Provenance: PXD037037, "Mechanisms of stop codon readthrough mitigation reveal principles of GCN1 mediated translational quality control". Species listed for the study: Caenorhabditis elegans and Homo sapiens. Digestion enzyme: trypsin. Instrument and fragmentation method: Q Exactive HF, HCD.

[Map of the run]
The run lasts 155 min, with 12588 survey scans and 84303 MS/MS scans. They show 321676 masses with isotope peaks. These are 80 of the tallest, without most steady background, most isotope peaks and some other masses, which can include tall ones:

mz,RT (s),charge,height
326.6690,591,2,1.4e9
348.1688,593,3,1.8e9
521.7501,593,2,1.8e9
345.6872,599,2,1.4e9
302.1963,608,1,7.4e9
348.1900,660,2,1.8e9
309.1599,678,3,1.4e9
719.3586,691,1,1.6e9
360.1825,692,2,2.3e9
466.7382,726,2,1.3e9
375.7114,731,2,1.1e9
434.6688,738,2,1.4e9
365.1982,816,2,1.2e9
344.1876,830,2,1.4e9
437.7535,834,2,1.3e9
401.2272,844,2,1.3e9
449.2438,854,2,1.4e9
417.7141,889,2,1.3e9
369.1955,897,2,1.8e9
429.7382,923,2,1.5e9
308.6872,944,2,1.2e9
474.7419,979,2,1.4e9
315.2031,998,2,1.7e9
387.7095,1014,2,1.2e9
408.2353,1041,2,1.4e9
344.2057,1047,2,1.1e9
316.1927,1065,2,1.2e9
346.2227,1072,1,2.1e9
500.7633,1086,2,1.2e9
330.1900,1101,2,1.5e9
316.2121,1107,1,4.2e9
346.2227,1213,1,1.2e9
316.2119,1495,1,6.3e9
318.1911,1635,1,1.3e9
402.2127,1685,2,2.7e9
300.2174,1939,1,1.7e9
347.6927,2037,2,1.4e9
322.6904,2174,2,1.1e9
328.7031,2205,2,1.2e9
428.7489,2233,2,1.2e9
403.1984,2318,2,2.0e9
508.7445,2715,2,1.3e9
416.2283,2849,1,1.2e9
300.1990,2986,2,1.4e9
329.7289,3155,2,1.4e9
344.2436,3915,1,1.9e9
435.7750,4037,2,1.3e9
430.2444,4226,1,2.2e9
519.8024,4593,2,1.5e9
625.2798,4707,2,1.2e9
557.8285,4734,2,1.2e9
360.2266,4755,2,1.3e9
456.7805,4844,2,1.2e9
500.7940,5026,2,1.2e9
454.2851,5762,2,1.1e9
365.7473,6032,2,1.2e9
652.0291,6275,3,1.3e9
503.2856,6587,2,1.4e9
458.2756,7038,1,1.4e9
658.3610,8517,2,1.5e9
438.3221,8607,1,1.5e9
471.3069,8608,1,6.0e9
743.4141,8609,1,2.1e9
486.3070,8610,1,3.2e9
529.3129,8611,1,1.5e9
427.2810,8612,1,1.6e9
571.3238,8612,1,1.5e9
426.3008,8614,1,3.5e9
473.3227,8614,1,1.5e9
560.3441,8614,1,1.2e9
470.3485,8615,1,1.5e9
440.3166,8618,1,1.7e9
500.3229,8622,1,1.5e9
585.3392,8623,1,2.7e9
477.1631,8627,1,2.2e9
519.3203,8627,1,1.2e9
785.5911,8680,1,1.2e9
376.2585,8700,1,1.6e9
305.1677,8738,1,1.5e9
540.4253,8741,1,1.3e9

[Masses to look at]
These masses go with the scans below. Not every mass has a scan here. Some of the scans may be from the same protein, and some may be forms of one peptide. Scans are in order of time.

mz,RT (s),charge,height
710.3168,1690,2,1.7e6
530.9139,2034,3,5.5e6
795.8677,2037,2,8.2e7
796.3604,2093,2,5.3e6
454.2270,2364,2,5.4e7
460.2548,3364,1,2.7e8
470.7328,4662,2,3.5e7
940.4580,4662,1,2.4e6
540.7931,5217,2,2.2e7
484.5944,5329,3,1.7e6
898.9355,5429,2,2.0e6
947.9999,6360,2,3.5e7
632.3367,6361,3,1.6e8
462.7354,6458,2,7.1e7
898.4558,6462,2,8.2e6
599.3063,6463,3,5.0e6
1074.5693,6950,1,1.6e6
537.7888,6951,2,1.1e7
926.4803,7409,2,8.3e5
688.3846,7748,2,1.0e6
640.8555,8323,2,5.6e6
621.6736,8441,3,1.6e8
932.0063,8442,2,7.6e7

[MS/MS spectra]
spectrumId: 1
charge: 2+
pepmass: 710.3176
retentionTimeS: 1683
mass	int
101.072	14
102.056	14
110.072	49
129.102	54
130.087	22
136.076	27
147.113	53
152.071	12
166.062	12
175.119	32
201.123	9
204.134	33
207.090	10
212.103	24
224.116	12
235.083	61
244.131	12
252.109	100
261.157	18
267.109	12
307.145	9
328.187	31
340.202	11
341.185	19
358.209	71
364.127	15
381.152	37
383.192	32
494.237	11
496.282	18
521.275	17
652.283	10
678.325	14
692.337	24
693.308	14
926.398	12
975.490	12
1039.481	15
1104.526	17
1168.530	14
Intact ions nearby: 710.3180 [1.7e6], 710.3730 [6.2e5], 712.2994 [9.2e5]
What each peak is: 252.109 (b(2)); 358.209 (y(3)); 235.083 (b(2)-NH3); 129.102 (y(1)-H2O); 147.113 (y(1)); 110.072 (immonium H); 381.152 (b(3)); 136.076 (immonium Y); 212.103 (int. PN); 130.087 (y(1)-NH3); 341.185 (y(3)-NH3); 261.157 (y(2)); 1104.526 (y(9)-CH4SO); 521.275 (y(4)); 1039.481 (y(8)); 364.127 (b(3)-NH3); 1168.530 (y(9)); 102.056 (immonium E); 926.398 (y(7)); 267.109 (int. HE); 244.131 (y(2)-NH3); 224.116 (a(2)); 494.237 (b(4)); 340.202 (y(3)-H2O)
Possible peptides:
#1 NHEIEEM(+15.99)YPNK: almost certain
Source protein: Cytosolic purine 5'-nucleotidase (ntfc-1, Q95X21)

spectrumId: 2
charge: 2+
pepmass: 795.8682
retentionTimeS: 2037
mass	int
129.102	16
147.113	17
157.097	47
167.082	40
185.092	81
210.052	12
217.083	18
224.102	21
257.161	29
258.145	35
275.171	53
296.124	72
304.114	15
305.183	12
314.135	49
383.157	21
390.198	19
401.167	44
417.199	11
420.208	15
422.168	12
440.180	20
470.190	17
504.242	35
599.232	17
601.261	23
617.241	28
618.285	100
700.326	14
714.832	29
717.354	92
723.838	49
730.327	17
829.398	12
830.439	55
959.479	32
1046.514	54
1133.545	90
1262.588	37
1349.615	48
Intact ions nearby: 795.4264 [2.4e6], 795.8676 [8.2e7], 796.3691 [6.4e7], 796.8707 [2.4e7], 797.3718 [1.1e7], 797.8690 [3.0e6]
What each peak is: 618.285 (y(5)); 717.354 (y(6)); 1133.545 (y(10)); 185.092 (int. SP); 296.124 (int. PSE-H2O); 830.439 (y(7)); 1046.514 (y(9)); 275.171 (y(2)); 314.135 (int. PSE); 723.838 (y(13)++); 1349.615 (y(12)); 157.097 (int. SP-CO); 401.167 (int. SPSE); 167.082 (int. SP-H2O); 1262.588 (y(11)); 258.145 (y(2)-NH3); 504.242 (y(4)); 959.479 (y(8)); 257.161 (y(2)-H2O); 714.832 (y(13)-H2O++); 617.241 (int. PSESSE); 601.261 (y(5)-NH3); 224.102 (b(3)-H2O); 440.180 (b(5)-H2O); 390.198 (y(3)); 217.083 (int. SE); 147.113 (y(1)); 129.102 (y(1)-H2O); 304.114 (int. SES); 700.326 (y(6)-NH3); 417.199 (int. SSEI)
Possible peptides:
#1 GSPSESSEIVNNDQK: almost certain
Source protein: Heat shock protein Hsp-16.1/Hsp-16.11 (hsp-16.1, P34696)

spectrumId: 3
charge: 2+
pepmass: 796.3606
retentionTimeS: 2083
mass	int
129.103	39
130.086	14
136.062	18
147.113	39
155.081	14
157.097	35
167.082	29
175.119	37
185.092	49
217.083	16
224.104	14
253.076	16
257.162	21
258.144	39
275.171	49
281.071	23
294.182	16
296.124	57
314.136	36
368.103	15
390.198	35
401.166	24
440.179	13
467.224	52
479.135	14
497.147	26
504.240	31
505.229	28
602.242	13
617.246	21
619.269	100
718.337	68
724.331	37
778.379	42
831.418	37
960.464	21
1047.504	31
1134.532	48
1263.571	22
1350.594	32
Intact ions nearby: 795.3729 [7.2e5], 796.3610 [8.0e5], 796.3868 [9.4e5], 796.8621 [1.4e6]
Compared with scan 2, the neutral mass is about 0.98 Da heavier. The peaks in common include scan 2's y(1), y(2) and y(3). Moved by the same mass: scan 2's y(4) to 505.229, y(5) to 619.269, y(6) to 718.337, y(7) to 831.418, y(8) to 960.464.
What each peak is: 619.269 (y(5)); 718.337 (y(6)); 296.124 (int. PSE-H2O); 275.171 (y(2)); 185.092 (int. SP); 1134.532 (y(10)); 147.113 (y(1)); 129.103 (y(1)-H2O); 258.144 (y(2)-NH3); 724.331 (y(13)++); 831.418 (y(7)); 314.136 (int. PSE); 157.097 (int. SP-CO); 390.198 (y(3)); 1350.594 (y(12)); 1047.504 (y(9)); 167.082 (int. SP-H2O); 505.229 (y(4)); 401.166 (int. SPSE); 1263.571 (y(11)); 257.162 (y(2)-H2O); 617.246 (int. PSESSE); 960.464 (y(8)); 217.083 (int. SE); 224.104 (b(3)-H2O); 130.086 (y(1)-NH3); 602.242 (y(5)-NH3); 440.179 (b(5)-H2O)
Possible peptides:
#1 GSPSESSEIVNN(+0.98)DQK: about even
#2 GSPSESSEIVN(+0.98)NDQK: about even
The fragments leave the site open.
Source protein: Heat shock protein Hsp-16.1/Hsp-16.11 (hsp-16.1, P34696)

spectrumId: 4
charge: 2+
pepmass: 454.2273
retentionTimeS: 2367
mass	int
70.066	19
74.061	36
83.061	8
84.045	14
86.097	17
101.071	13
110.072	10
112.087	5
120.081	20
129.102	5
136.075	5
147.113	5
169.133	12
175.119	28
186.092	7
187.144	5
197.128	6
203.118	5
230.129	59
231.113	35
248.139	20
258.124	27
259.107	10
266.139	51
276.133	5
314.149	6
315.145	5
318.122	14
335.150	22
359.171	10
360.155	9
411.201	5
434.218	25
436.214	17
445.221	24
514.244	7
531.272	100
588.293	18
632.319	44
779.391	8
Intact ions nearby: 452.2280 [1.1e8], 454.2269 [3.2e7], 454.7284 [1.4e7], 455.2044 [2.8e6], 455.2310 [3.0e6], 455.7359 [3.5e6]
What each peak is: 531.272 (y(4)); 266.139 (y(4)++); 632.319 (y(5)); 74.061 (immonium T); 175.119 (y(1)); 258.124 (b(2)-H2O); 434.218 (y(3)); 445.221 (p-H2O++); 335.150 (y(2)); 248.139 (a(2)); 120.081 (immonium F); 70.066 (immonium P); 318.122 (y(2)-NH3); 84.045 (immonium Q-NH3); 101.071 (a(1)); 169.133 (int. PV-CO); 259.107 (b(2)-NH3); 359.171 (b(3)-H2O); 360.155 (b(3)-NH3); 779.391 (y(6)); 514.244 (y(4)-NH3); 197.128 (int. PV); 112.087 (immonium R-NH3); 276.133 (b(2))
Possible peptides:
#1 QFTPVC(+57.02)R: almost certain
Source protein: Heat shock protein Hsp-16.1/Hsp-16.11 (hsp-16.1, P34696)

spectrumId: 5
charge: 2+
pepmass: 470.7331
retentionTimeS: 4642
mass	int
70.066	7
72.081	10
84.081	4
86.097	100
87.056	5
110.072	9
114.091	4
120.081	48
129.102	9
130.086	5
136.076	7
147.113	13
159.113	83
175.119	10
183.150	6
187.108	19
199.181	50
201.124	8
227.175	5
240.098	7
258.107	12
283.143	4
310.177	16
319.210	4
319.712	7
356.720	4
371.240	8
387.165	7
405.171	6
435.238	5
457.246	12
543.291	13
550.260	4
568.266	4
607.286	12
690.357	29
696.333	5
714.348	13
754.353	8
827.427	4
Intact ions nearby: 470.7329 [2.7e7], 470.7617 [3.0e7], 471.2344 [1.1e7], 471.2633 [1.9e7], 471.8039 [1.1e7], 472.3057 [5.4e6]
What each peak is: 86.097 (immonium L/I); 159.113 (a(2)); 120.081 (immonium F); 690.357 (y(6)-CH4SO); 187.108 (b(2)); 543.291 (y(5)-CH4SO); 607.286 (y(5)); 72.081 (immonium V); 175.119 (y(1)); 754.353 (y(6)); 371.240 (y(3)-CH4SO); 435.238 (y(3)); 550.260 (y(4))
Possible peptides:
#1 SVFGDLM(+15.99)R: almost certain
Source protein: Heat shock protein Hsp-16.1/Hsp-16.11 (hsp-16.1, P34696) (or a close relative)

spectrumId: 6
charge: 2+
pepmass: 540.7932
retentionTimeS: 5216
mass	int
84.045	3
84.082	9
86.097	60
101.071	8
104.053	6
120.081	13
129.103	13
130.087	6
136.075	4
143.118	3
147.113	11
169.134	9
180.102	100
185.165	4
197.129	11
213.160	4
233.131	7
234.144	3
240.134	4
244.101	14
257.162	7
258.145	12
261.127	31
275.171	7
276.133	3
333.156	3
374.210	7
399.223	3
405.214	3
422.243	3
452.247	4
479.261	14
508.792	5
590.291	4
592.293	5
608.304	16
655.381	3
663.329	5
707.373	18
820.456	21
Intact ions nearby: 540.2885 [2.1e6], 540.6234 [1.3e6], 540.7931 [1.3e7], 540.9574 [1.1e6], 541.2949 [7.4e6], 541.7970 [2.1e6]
What each peak is: 86.097 (immonium L/I); 261.127 (b(2)); 820.456 (y(7)); 707.373 (y(6)); 608.304 (y(5)); 479.261 (y(4)); 129.103 (y(1)-H2O); 120.081 (immonium F); 258.145 (y(2)-NH3); 197.129 (b(2)-CH4SO); 147.113 (y(1)); 84.082 (immonium K-NH3); 101.071 (immonium Q); 374.210 (b(3)); 233.131 (a(2)); 257.162 (y(2)-H2O); 275.171 (y(2)); 130.087 (y(1)-NH3); 104.053 (immonium M); 508.792 (p-CH4SO++); 185.165 (int. IV-CO); 590.291 (y(5)-H2O); 240.134 (y(4)++); 213.160 (int. IV); 399.223 (int. IVEG); 84.045 (immonium E-H2O); 405.214 (y(3)-NH3); 276.133 (int. FQ); 422.243 (y(3)); 333.156 (int. GFQ)
Possible peptides:
#1 LM(+15.99)IVEGFQK: almost certain
Source protein: Sodium/potassium-transporting ATPase subunit alpha (eat-6, P90735)

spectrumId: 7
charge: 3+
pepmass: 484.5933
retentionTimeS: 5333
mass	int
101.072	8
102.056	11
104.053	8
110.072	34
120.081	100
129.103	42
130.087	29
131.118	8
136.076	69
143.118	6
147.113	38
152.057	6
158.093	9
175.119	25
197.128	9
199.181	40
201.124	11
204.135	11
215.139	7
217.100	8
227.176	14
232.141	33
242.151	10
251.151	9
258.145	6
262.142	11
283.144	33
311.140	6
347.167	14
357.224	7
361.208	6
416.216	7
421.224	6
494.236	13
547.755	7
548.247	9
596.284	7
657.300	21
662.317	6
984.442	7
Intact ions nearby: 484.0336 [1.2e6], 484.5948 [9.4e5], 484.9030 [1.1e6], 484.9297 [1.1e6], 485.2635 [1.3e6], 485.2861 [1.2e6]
What each peak is: 129.103 (y(1)-H2O); 199.181 (a(2)); 147.113 (y(1)); 110.072 (immonium H); 130.087 (y(1)-NH3); 227.176 (b(2)); 262.142 (y(2)); 548.247 (y(9)-NH3++); 101.072 (immonium Q); 547.755 (y(9)-H2O++); 984.442 (y(8)); 361.208 (y(3)); 662.317 (y(5))
Possible peptides:
#1 ILLQANHWDVDK: almost certain
Source protein: Potential E3 ubiquitin-protein ligase ariadne-2 (ari-2, Q22431)

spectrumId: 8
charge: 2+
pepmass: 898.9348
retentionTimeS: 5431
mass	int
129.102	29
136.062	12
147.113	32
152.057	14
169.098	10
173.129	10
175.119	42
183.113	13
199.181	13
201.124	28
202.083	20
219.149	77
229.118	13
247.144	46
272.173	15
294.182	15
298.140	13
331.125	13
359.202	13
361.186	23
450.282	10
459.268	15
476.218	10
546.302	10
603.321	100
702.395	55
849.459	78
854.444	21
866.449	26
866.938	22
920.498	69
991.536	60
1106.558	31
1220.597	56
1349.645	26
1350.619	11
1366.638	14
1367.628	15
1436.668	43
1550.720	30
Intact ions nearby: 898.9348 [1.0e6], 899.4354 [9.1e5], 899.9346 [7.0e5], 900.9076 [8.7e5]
What each peak is: 603.321 (y(6)); 849.459 (y(8)); 219.149 (a(2)); 920.498 (y(9)); 991.536 (y(10)); 1220.597 (y(12)); 702.395 (y(7)); 247.144 (b(2)); 1436.668 (y(14)); 175.119 (y(1)); 1106.558 (y(11)); 1550.720 (y(15)); 1349.645 (y(13)); 361.186 (b(3)); 202.083 (int. NS); 459.268 (y(4)); 331.125 (int. NSE); 546.302 (y(5))
Possible peptides:
#1 FVNSENDAAFVGSGNIR: almost certain
Source protein: Autotransporter domain-containing protein (C15B12.4, Q18005)

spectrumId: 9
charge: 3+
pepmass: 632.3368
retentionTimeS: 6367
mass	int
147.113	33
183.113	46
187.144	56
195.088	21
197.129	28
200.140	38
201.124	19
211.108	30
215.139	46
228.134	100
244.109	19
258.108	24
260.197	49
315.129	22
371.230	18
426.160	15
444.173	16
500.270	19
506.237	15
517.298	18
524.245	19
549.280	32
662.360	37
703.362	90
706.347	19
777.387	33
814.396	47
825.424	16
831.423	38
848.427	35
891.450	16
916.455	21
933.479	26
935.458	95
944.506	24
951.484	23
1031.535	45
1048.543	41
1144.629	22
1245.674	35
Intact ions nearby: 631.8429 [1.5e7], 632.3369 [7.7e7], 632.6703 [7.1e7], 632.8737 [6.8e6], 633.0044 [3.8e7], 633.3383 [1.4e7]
What each peak is: 228.134 (b(2)); 703.362 (y(6)); 260.197 (y(2)); 814.396 (y(7)-NH3); 183.113 (int. LS-H2O); 1031.535 (y(9)); 200.140 (a(2)); 831.423 (y(7)); 1245.674 (y(11)); 147.113 (y(1)); 211.108 (b(2)-NH3); 933.479 (b(9)-H2O); 944.506 (y(8)); 258.108 (int. EQ); 951.484 (b(9)); 1144.629 (y(10)); 315.129 (int. QGE); 195.088 (int. GH); 201.124 (int. LS); 500.270 (y(4)-NH3); 517.298 (y(4)); 371.230 (y(3)-H2O); 891.450 (y(16)++); 444.173 (int. GEQE); 825.424 (y(15)-H2O++)
Possible peptides:
#1 INLDGHTLSIQGEQELK: almost certain
Source protein: Heat shock protein Hsp-16.1/Hsp-16.11 (hsp-16.1, P34696)
Looks chimeric with: LTISADLGYGPR/2 at m/z 631.84, with 215.139 (b(2)); 549.280 (y(5)); 662.360 (y(6)); 777.387 (y(7)); 848.427 (y(8)); 935.458 (y(9)); 1048.543 (y(10))

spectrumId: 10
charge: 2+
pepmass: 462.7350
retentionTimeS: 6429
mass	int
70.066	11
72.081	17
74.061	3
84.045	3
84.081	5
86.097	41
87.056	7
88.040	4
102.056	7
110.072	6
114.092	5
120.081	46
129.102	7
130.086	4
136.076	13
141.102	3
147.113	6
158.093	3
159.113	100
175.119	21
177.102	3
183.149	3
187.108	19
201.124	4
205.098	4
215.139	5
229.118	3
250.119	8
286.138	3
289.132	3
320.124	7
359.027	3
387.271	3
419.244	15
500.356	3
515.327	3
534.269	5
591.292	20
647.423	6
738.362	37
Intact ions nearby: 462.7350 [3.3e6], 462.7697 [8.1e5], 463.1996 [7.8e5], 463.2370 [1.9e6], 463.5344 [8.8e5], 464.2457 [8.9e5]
Relative to scan 5, the neutral mass is about 16.00 Da lighter. The peaks in common include that scan's b(2) and y(1). Moved by the same mass: that scan's y(3) to 419.244, y(4) to 534.269, y(5) to 591.292, y(6) to 738.362.
What each peak is: 159.113 (a(2)); 120.081 (immonium F); 86.097 (immonium L/I); 738.362 (y(6)); 175.119 (y(1)); 591.292 (y(5)); 187.108 (b(2)); 72.081 (immonium V); 419.244 (y(3)); 320.124 (int. FGD); 534.269 (y(4)); 88.040 (immonium D); 201.124 (int. DL-CO); 205.098 (int. FG); 289.132 (y(2)-NH3); 177.102 (int. FG-CO); 229.118 (int. DL); 286.138 (int. GDL); 158.093 (y(1)-NH3)
Possible peptides:
#1 SVFGDLMR: almost certain
Source protein: Heat shock protein Hsp-16.1/Hsp-16.11 (hsp-16.1, P34696) (or a close relative)

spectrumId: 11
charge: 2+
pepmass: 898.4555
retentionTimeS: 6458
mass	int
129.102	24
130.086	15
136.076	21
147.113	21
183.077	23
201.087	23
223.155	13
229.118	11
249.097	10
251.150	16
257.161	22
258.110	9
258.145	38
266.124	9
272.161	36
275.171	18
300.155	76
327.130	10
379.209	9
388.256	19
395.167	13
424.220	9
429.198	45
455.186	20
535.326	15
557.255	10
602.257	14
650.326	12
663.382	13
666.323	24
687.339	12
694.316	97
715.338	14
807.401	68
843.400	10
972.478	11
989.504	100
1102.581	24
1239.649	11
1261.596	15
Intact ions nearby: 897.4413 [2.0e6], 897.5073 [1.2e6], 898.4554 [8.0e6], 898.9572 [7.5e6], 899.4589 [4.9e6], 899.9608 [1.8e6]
What each peak is: 989.504 (y(8)); 694.316 (b(6)); 300.155 (b(3)); 807.401 (b(7)); 429.198 (b(4)); 258.145 (y(2)-NH3); 272.161 (a(3)); 666.323 (a(6)); 1102.581 (y(9)); 129.102 (y(1)-H2O); 183.077 (b(2)-H2O); 201.087 (b(2)); 257.161 (y(2)-H2O); 147.113 (y(1)); 455.186 (int. PNDQ); 388.256 (y(3)); 275.171 (y(2)); 251.150 (int. HI); 130.086 (y(1)-NH3); 535.326 (y(4)); 602.257 (int. PNDQF); 715.338 (int. PNDQFL); 663.382 (y(5)); 223.155 (int. HI-CO); 395.167 (int. EQH); 972.478 (y(8)-NH3); 1239.649 (y(10)); 229.118 (int. VE); 557.255 (b(5)); 327.130 (int. PND); 266.124 (int. QH); 379.209 (int. QHI); 258.110 (int. EQ)
Possible peptides:
#1 (+42.01)-SAVEQHIPNDQFLQK: almost certain
Source protein: Signal recognition particle 14 kDa protein (F25G6.8, O16927)

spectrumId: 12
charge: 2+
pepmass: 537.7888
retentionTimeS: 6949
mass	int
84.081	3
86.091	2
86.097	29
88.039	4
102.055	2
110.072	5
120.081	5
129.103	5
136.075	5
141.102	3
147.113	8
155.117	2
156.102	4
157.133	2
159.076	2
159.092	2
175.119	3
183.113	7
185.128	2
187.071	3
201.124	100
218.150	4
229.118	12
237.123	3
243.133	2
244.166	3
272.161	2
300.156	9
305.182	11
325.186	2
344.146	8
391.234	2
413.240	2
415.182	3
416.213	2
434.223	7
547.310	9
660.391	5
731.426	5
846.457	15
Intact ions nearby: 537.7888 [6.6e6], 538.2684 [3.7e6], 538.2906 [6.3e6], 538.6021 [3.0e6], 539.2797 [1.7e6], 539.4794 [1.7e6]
What each peak is: 201.124 (a(2)); 86.097 (immonium L/I); 846.457 (y(8)); 229.118 (b(2)); 305.182 (y(3)); 300.156 (int. IDA); 547.310 (y(5)); 344.146 (b(3)); 147.113 (y(1)); 434.223 (y(4)); 129.103 (y(1)-H2O); 660.391 (y(6)); 731.426 (y(7)); 218.150 (y(2)); 88.039 (a(1)); 187.071 (int. DA); 415.182 (b(4)); 84.081 (immonium K-NH3); 243.133 (int. LE); 102.055 (immonium E); 413.240 (int. IDAL); 416.213 (y(4)-H2O); 185.128 (int. AL); 159.076 (int. SA); 157.133 (int. AL-CO)
Possible peptides:
#1 DIDALLESAK: almost certain
Source protein: Uncharacterized protein T19C3.4 (T19C3.4, Q10010)

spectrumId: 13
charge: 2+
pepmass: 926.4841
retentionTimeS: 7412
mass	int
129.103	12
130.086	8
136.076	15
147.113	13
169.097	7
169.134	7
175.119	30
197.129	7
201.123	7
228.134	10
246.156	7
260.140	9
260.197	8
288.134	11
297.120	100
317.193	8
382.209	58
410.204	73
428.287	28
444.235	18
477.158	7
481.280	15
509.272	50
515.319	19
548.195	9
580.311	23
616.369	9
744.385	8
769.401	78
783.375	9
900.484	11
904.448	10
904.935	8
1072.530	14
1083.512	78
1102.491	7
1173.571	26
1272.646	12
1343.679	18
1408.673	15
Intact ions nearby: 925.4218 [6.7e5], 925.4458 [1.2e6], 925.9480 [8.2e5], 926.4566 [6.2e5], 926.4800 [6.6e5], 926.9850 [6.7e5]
What each peak is: 297.120 (b(3)); 410.204 (b(4)); 382.209 (a(4)); 509.272 (b(5)); 428.287 (y(4)); 1173.571 (y(12)); 580.311 (b(6)); 515.319 (y(5)); 1343.679 (y(14)); 481.280 (a(5)); 1072.530 (y(11)); 147.113 (y(1)); 129.103 (y(1)-H2O); 1272.646 (y(13)); 900.484 (y(9)); 130.086 (y(1)-NH3); 260.197 (y(2)); 744.385 (y(7)); 201.123 (int. VT); 169.097 (int. PA)
Possible peptides:
#1 (-17.03)-QGQIVAVTGDGVNDSPALK: highly likely
Source protein: Sodium/potassium-transporting ATPase subunit alpha (eat-6, P90735)

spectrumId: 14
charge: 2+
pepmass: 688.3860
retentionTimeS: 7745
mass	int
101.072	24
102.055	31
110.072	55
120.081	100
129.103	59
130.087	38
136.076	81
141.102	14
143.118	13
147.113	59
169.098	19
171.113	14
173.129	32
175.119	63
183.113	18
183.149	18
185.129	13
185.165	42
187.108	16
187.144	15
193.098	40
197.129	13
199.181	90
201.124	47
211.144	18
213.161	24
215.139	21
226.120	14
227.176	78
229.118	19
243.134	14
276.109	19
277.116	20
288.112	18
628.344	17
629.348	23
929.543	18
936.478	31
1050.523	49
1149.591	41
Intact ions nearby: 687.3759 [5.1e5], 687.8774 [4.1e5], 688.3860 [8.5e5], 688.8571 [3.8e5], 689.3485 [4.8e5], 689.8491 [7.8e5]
What each peak is: 120.081 (immonium F); 199.181 (a(2)); 227.176 (b(2)); 175.119 (y(1)); 1050.523 (y(9)); 1149.591 (y(10)); 102.055 (immonium E); 936.478 (y(8))
Possible peptides:
#1 LLVNGSEFEVIR: highly likely
Source protein: Endonuclease/exonuclease/phosphatase domain-containing protein (pde-12, O18005)

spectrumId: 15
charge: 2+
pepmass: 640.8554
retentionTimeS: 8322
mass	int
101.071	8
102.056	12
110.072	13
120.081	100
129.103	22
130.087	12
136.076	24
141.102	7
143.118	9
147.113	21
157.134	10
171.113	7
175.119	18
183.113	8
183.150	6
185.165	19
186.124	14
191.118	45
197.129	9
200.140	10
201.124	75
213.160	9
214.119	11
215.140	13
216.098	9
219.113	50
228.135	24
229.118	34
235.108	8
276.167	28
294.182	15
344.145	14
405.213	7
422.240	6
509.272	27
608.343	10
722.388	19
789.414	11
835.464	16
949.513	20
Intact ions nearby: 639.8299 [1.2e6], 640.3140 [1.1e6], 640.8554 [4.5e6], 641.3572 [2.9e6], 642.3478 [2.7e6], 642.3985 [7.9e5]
What each peak is: 120.081 (immonium F); 219.113 (b(2)); 191.118 (a(2)); 509.272 (y(4)); 228.135 (int. IN); 129.103 (y(1)-H2O); 147.113 (y(1)); 949.513 (y(8)); 722.388 (y(6)); 835.464 (y(7)); 294.182 (y(2)); 186.124 (int. NV-CO); 130.087 (y(1)-NH3); 214.119 (int. NV); 608.343 (y(5)); 200.140 (int. IN-CO); 216.098 (int. SQ); 101.071 (immonium Q); 405.213 (y(3)-NH3); 422.240 (y(3))
Possible peptides:
#1 FAINLNVSQFK: almost certain
Source protein: Heat shock protein Hsp-16.1/Hsp-16.11 (hsp-16.1, P34696) (or a close relative)

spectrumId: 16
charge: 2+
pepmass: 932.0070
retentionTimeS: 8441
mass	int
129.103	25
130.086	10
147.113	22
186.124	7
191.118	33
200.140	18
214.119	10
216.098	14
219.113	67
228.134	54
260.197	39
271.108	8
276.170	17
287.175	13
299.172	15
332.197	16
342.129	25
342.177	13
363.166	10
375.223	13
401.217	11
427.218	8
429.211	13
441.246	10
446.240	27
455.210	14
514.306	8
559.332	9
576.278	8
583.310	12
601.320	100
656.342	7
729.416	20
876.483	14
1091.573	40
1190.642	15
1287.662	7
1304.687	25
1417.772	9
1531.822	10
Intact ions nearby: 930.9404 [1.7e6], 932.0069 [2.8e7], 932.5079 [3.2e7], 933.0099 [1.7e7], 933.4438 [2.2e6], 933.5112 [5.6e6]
Relative to scan 15, this peptide measures about 582.30 Da heavier. The peaks in common include that scan's b(2) and y(1). Moved by the same mass: scan 15's y(2) to 876.483 (y(7) here), y(4) to 1091.573 (y(9) here), y(5) to 1190.642 (y(10) here), y(6) to 1304.687 (y(11) here), y(7) to 1417.772 (y(12) here).
What each peak is: 601.320 (y(5)); 219.113 (b(2)); 228.134 (int. IN); 1091.573 (y(9)); 260.197 (y(2)); 191.118 (a(2)); 446.240 (b(4)); 1304.687 (y(11)); 342.129 (int. PED); 129.103 (y(1)-H2O); 147.113 (y(1)); 729.416 (y(6)); 200.140 (int. IN-CO); 276.170 (int. FK); 332.197 (b(3)); 299.172 (int. AIN); 1190.642 (y(10)); 216.098 (int. SQ); 876.483 (y(7)); 429.211 (b(4)-NH3); 375.223 (y(3)); 342.177 (int. NLN); 583.310 (y(5)-H2O); 441.246 (int. NLNV); 214.119 (int. NV); 1531.822 (y(13)); 363.166 (int. SQF); 130.086 (y(1)-NH3); 1417.772 (y(12)); 186.124 (int. NV-CO); 1287.662 (y(11)-NH3); 656.342 (b(6)-NH3)
Possible peptides:
#1 FAINLNVSQFKPEDLK: almost certain
Source protein: Heat shock protein Hsp-16.1/Hsp-16.11 (hsp-16.1, P34696) (or a close relative)

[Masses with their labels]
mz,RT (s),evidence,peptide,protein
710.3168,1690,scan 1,NHEIEEM(+15.99)YPNK,ntfc-1
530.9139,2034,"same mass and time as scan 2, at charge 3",GSPSESSEIVNNDQK,hsp-16.1
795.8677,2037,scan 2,GSPSESSEIVNNDQK,hsp-16.1
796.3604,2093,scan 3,GSPSESSEIVNN(+0.98)DQK (site uncertain),hsp-16.1
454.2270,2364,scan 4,QFTPVC(+57.02)R,hsp-16.1
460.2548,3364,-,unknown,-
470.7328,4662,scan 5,SVFGDLM(+15.99)R,hsp-16.1 (or a close relative)
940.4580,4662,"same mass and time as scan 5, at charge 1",SVFGDLM(+15.99)R,hsp-16.1 (or a close relative)
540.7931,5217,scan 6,LM(+15.99)IVEGFQK,eat-6
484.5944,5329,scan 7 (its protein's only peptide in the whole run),ILLQANHWDVDK,ari-2 (rests on one peptide)
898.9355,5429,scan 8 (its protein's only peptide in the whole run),FVNSENDAAFVGSGNIR,C15B12.4 (rests on one peptide)
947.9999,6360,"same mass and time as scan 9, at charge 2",INLDGHTLSIQGEQELK,hsp-16.1
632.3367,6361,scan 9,INLDGHTLSIQGEQELK,hsp-16.1
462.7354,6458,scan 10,SVFGDLMR,hsp-16.1 (or a close relative)
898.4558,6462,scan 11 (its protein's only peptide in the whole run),(+42.01)-SAVEQHIPNDQFLQK,F25G6.8 (rests on one peptide)
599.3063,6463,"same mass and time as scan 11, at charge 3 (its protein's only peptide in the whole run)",(+42.01)-SAVEQHIPNDQFLQK,F25G6.8 (rests on one peptide)
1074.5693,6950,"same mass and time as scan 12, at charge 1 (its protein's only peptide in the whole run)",DIDALLESAK,T19C3.4 (rests on one peptide)
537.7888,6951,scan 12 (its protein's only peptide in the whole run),DIDALLESAK,T19C3.4 (rests on one peptide)
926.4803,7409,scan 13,(-17.03)-QGQIVAVTGDGVNDSPALK,eat-6
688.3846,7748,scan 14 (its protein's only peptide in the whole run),LLVNGSEFEVIR,pde-12 (rests on one peptide)
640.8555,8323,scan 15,FAINLNVSQFK,hsp-16.1 (or a close relative)
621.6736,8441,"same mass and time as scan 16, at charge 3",FAINLNVSQFKPEDLK,hsp-16.1 (or a close relative)
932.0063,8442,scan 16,FAINLNVSQFKPEDLK,hsp-16.1 (or a close relative)

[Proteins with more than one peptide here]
- Scans 2, 3, 4, 5, 9, 10, 15 and 16: 6 peptides of Heat shock protein Hsp-16.1/Hsp-16.11 (hsp-16.1, P34696). These scans cover residues 13-20 and 28-82 of its 145 residues. 3 of the peptides could also come from a close relative.
- Scans 6 and 13: 2 peptides of Sodium/potassium-transporting ATPase subunit alpha (eat-6, P90735). These scans cover residues 672-699 of its 996 residues.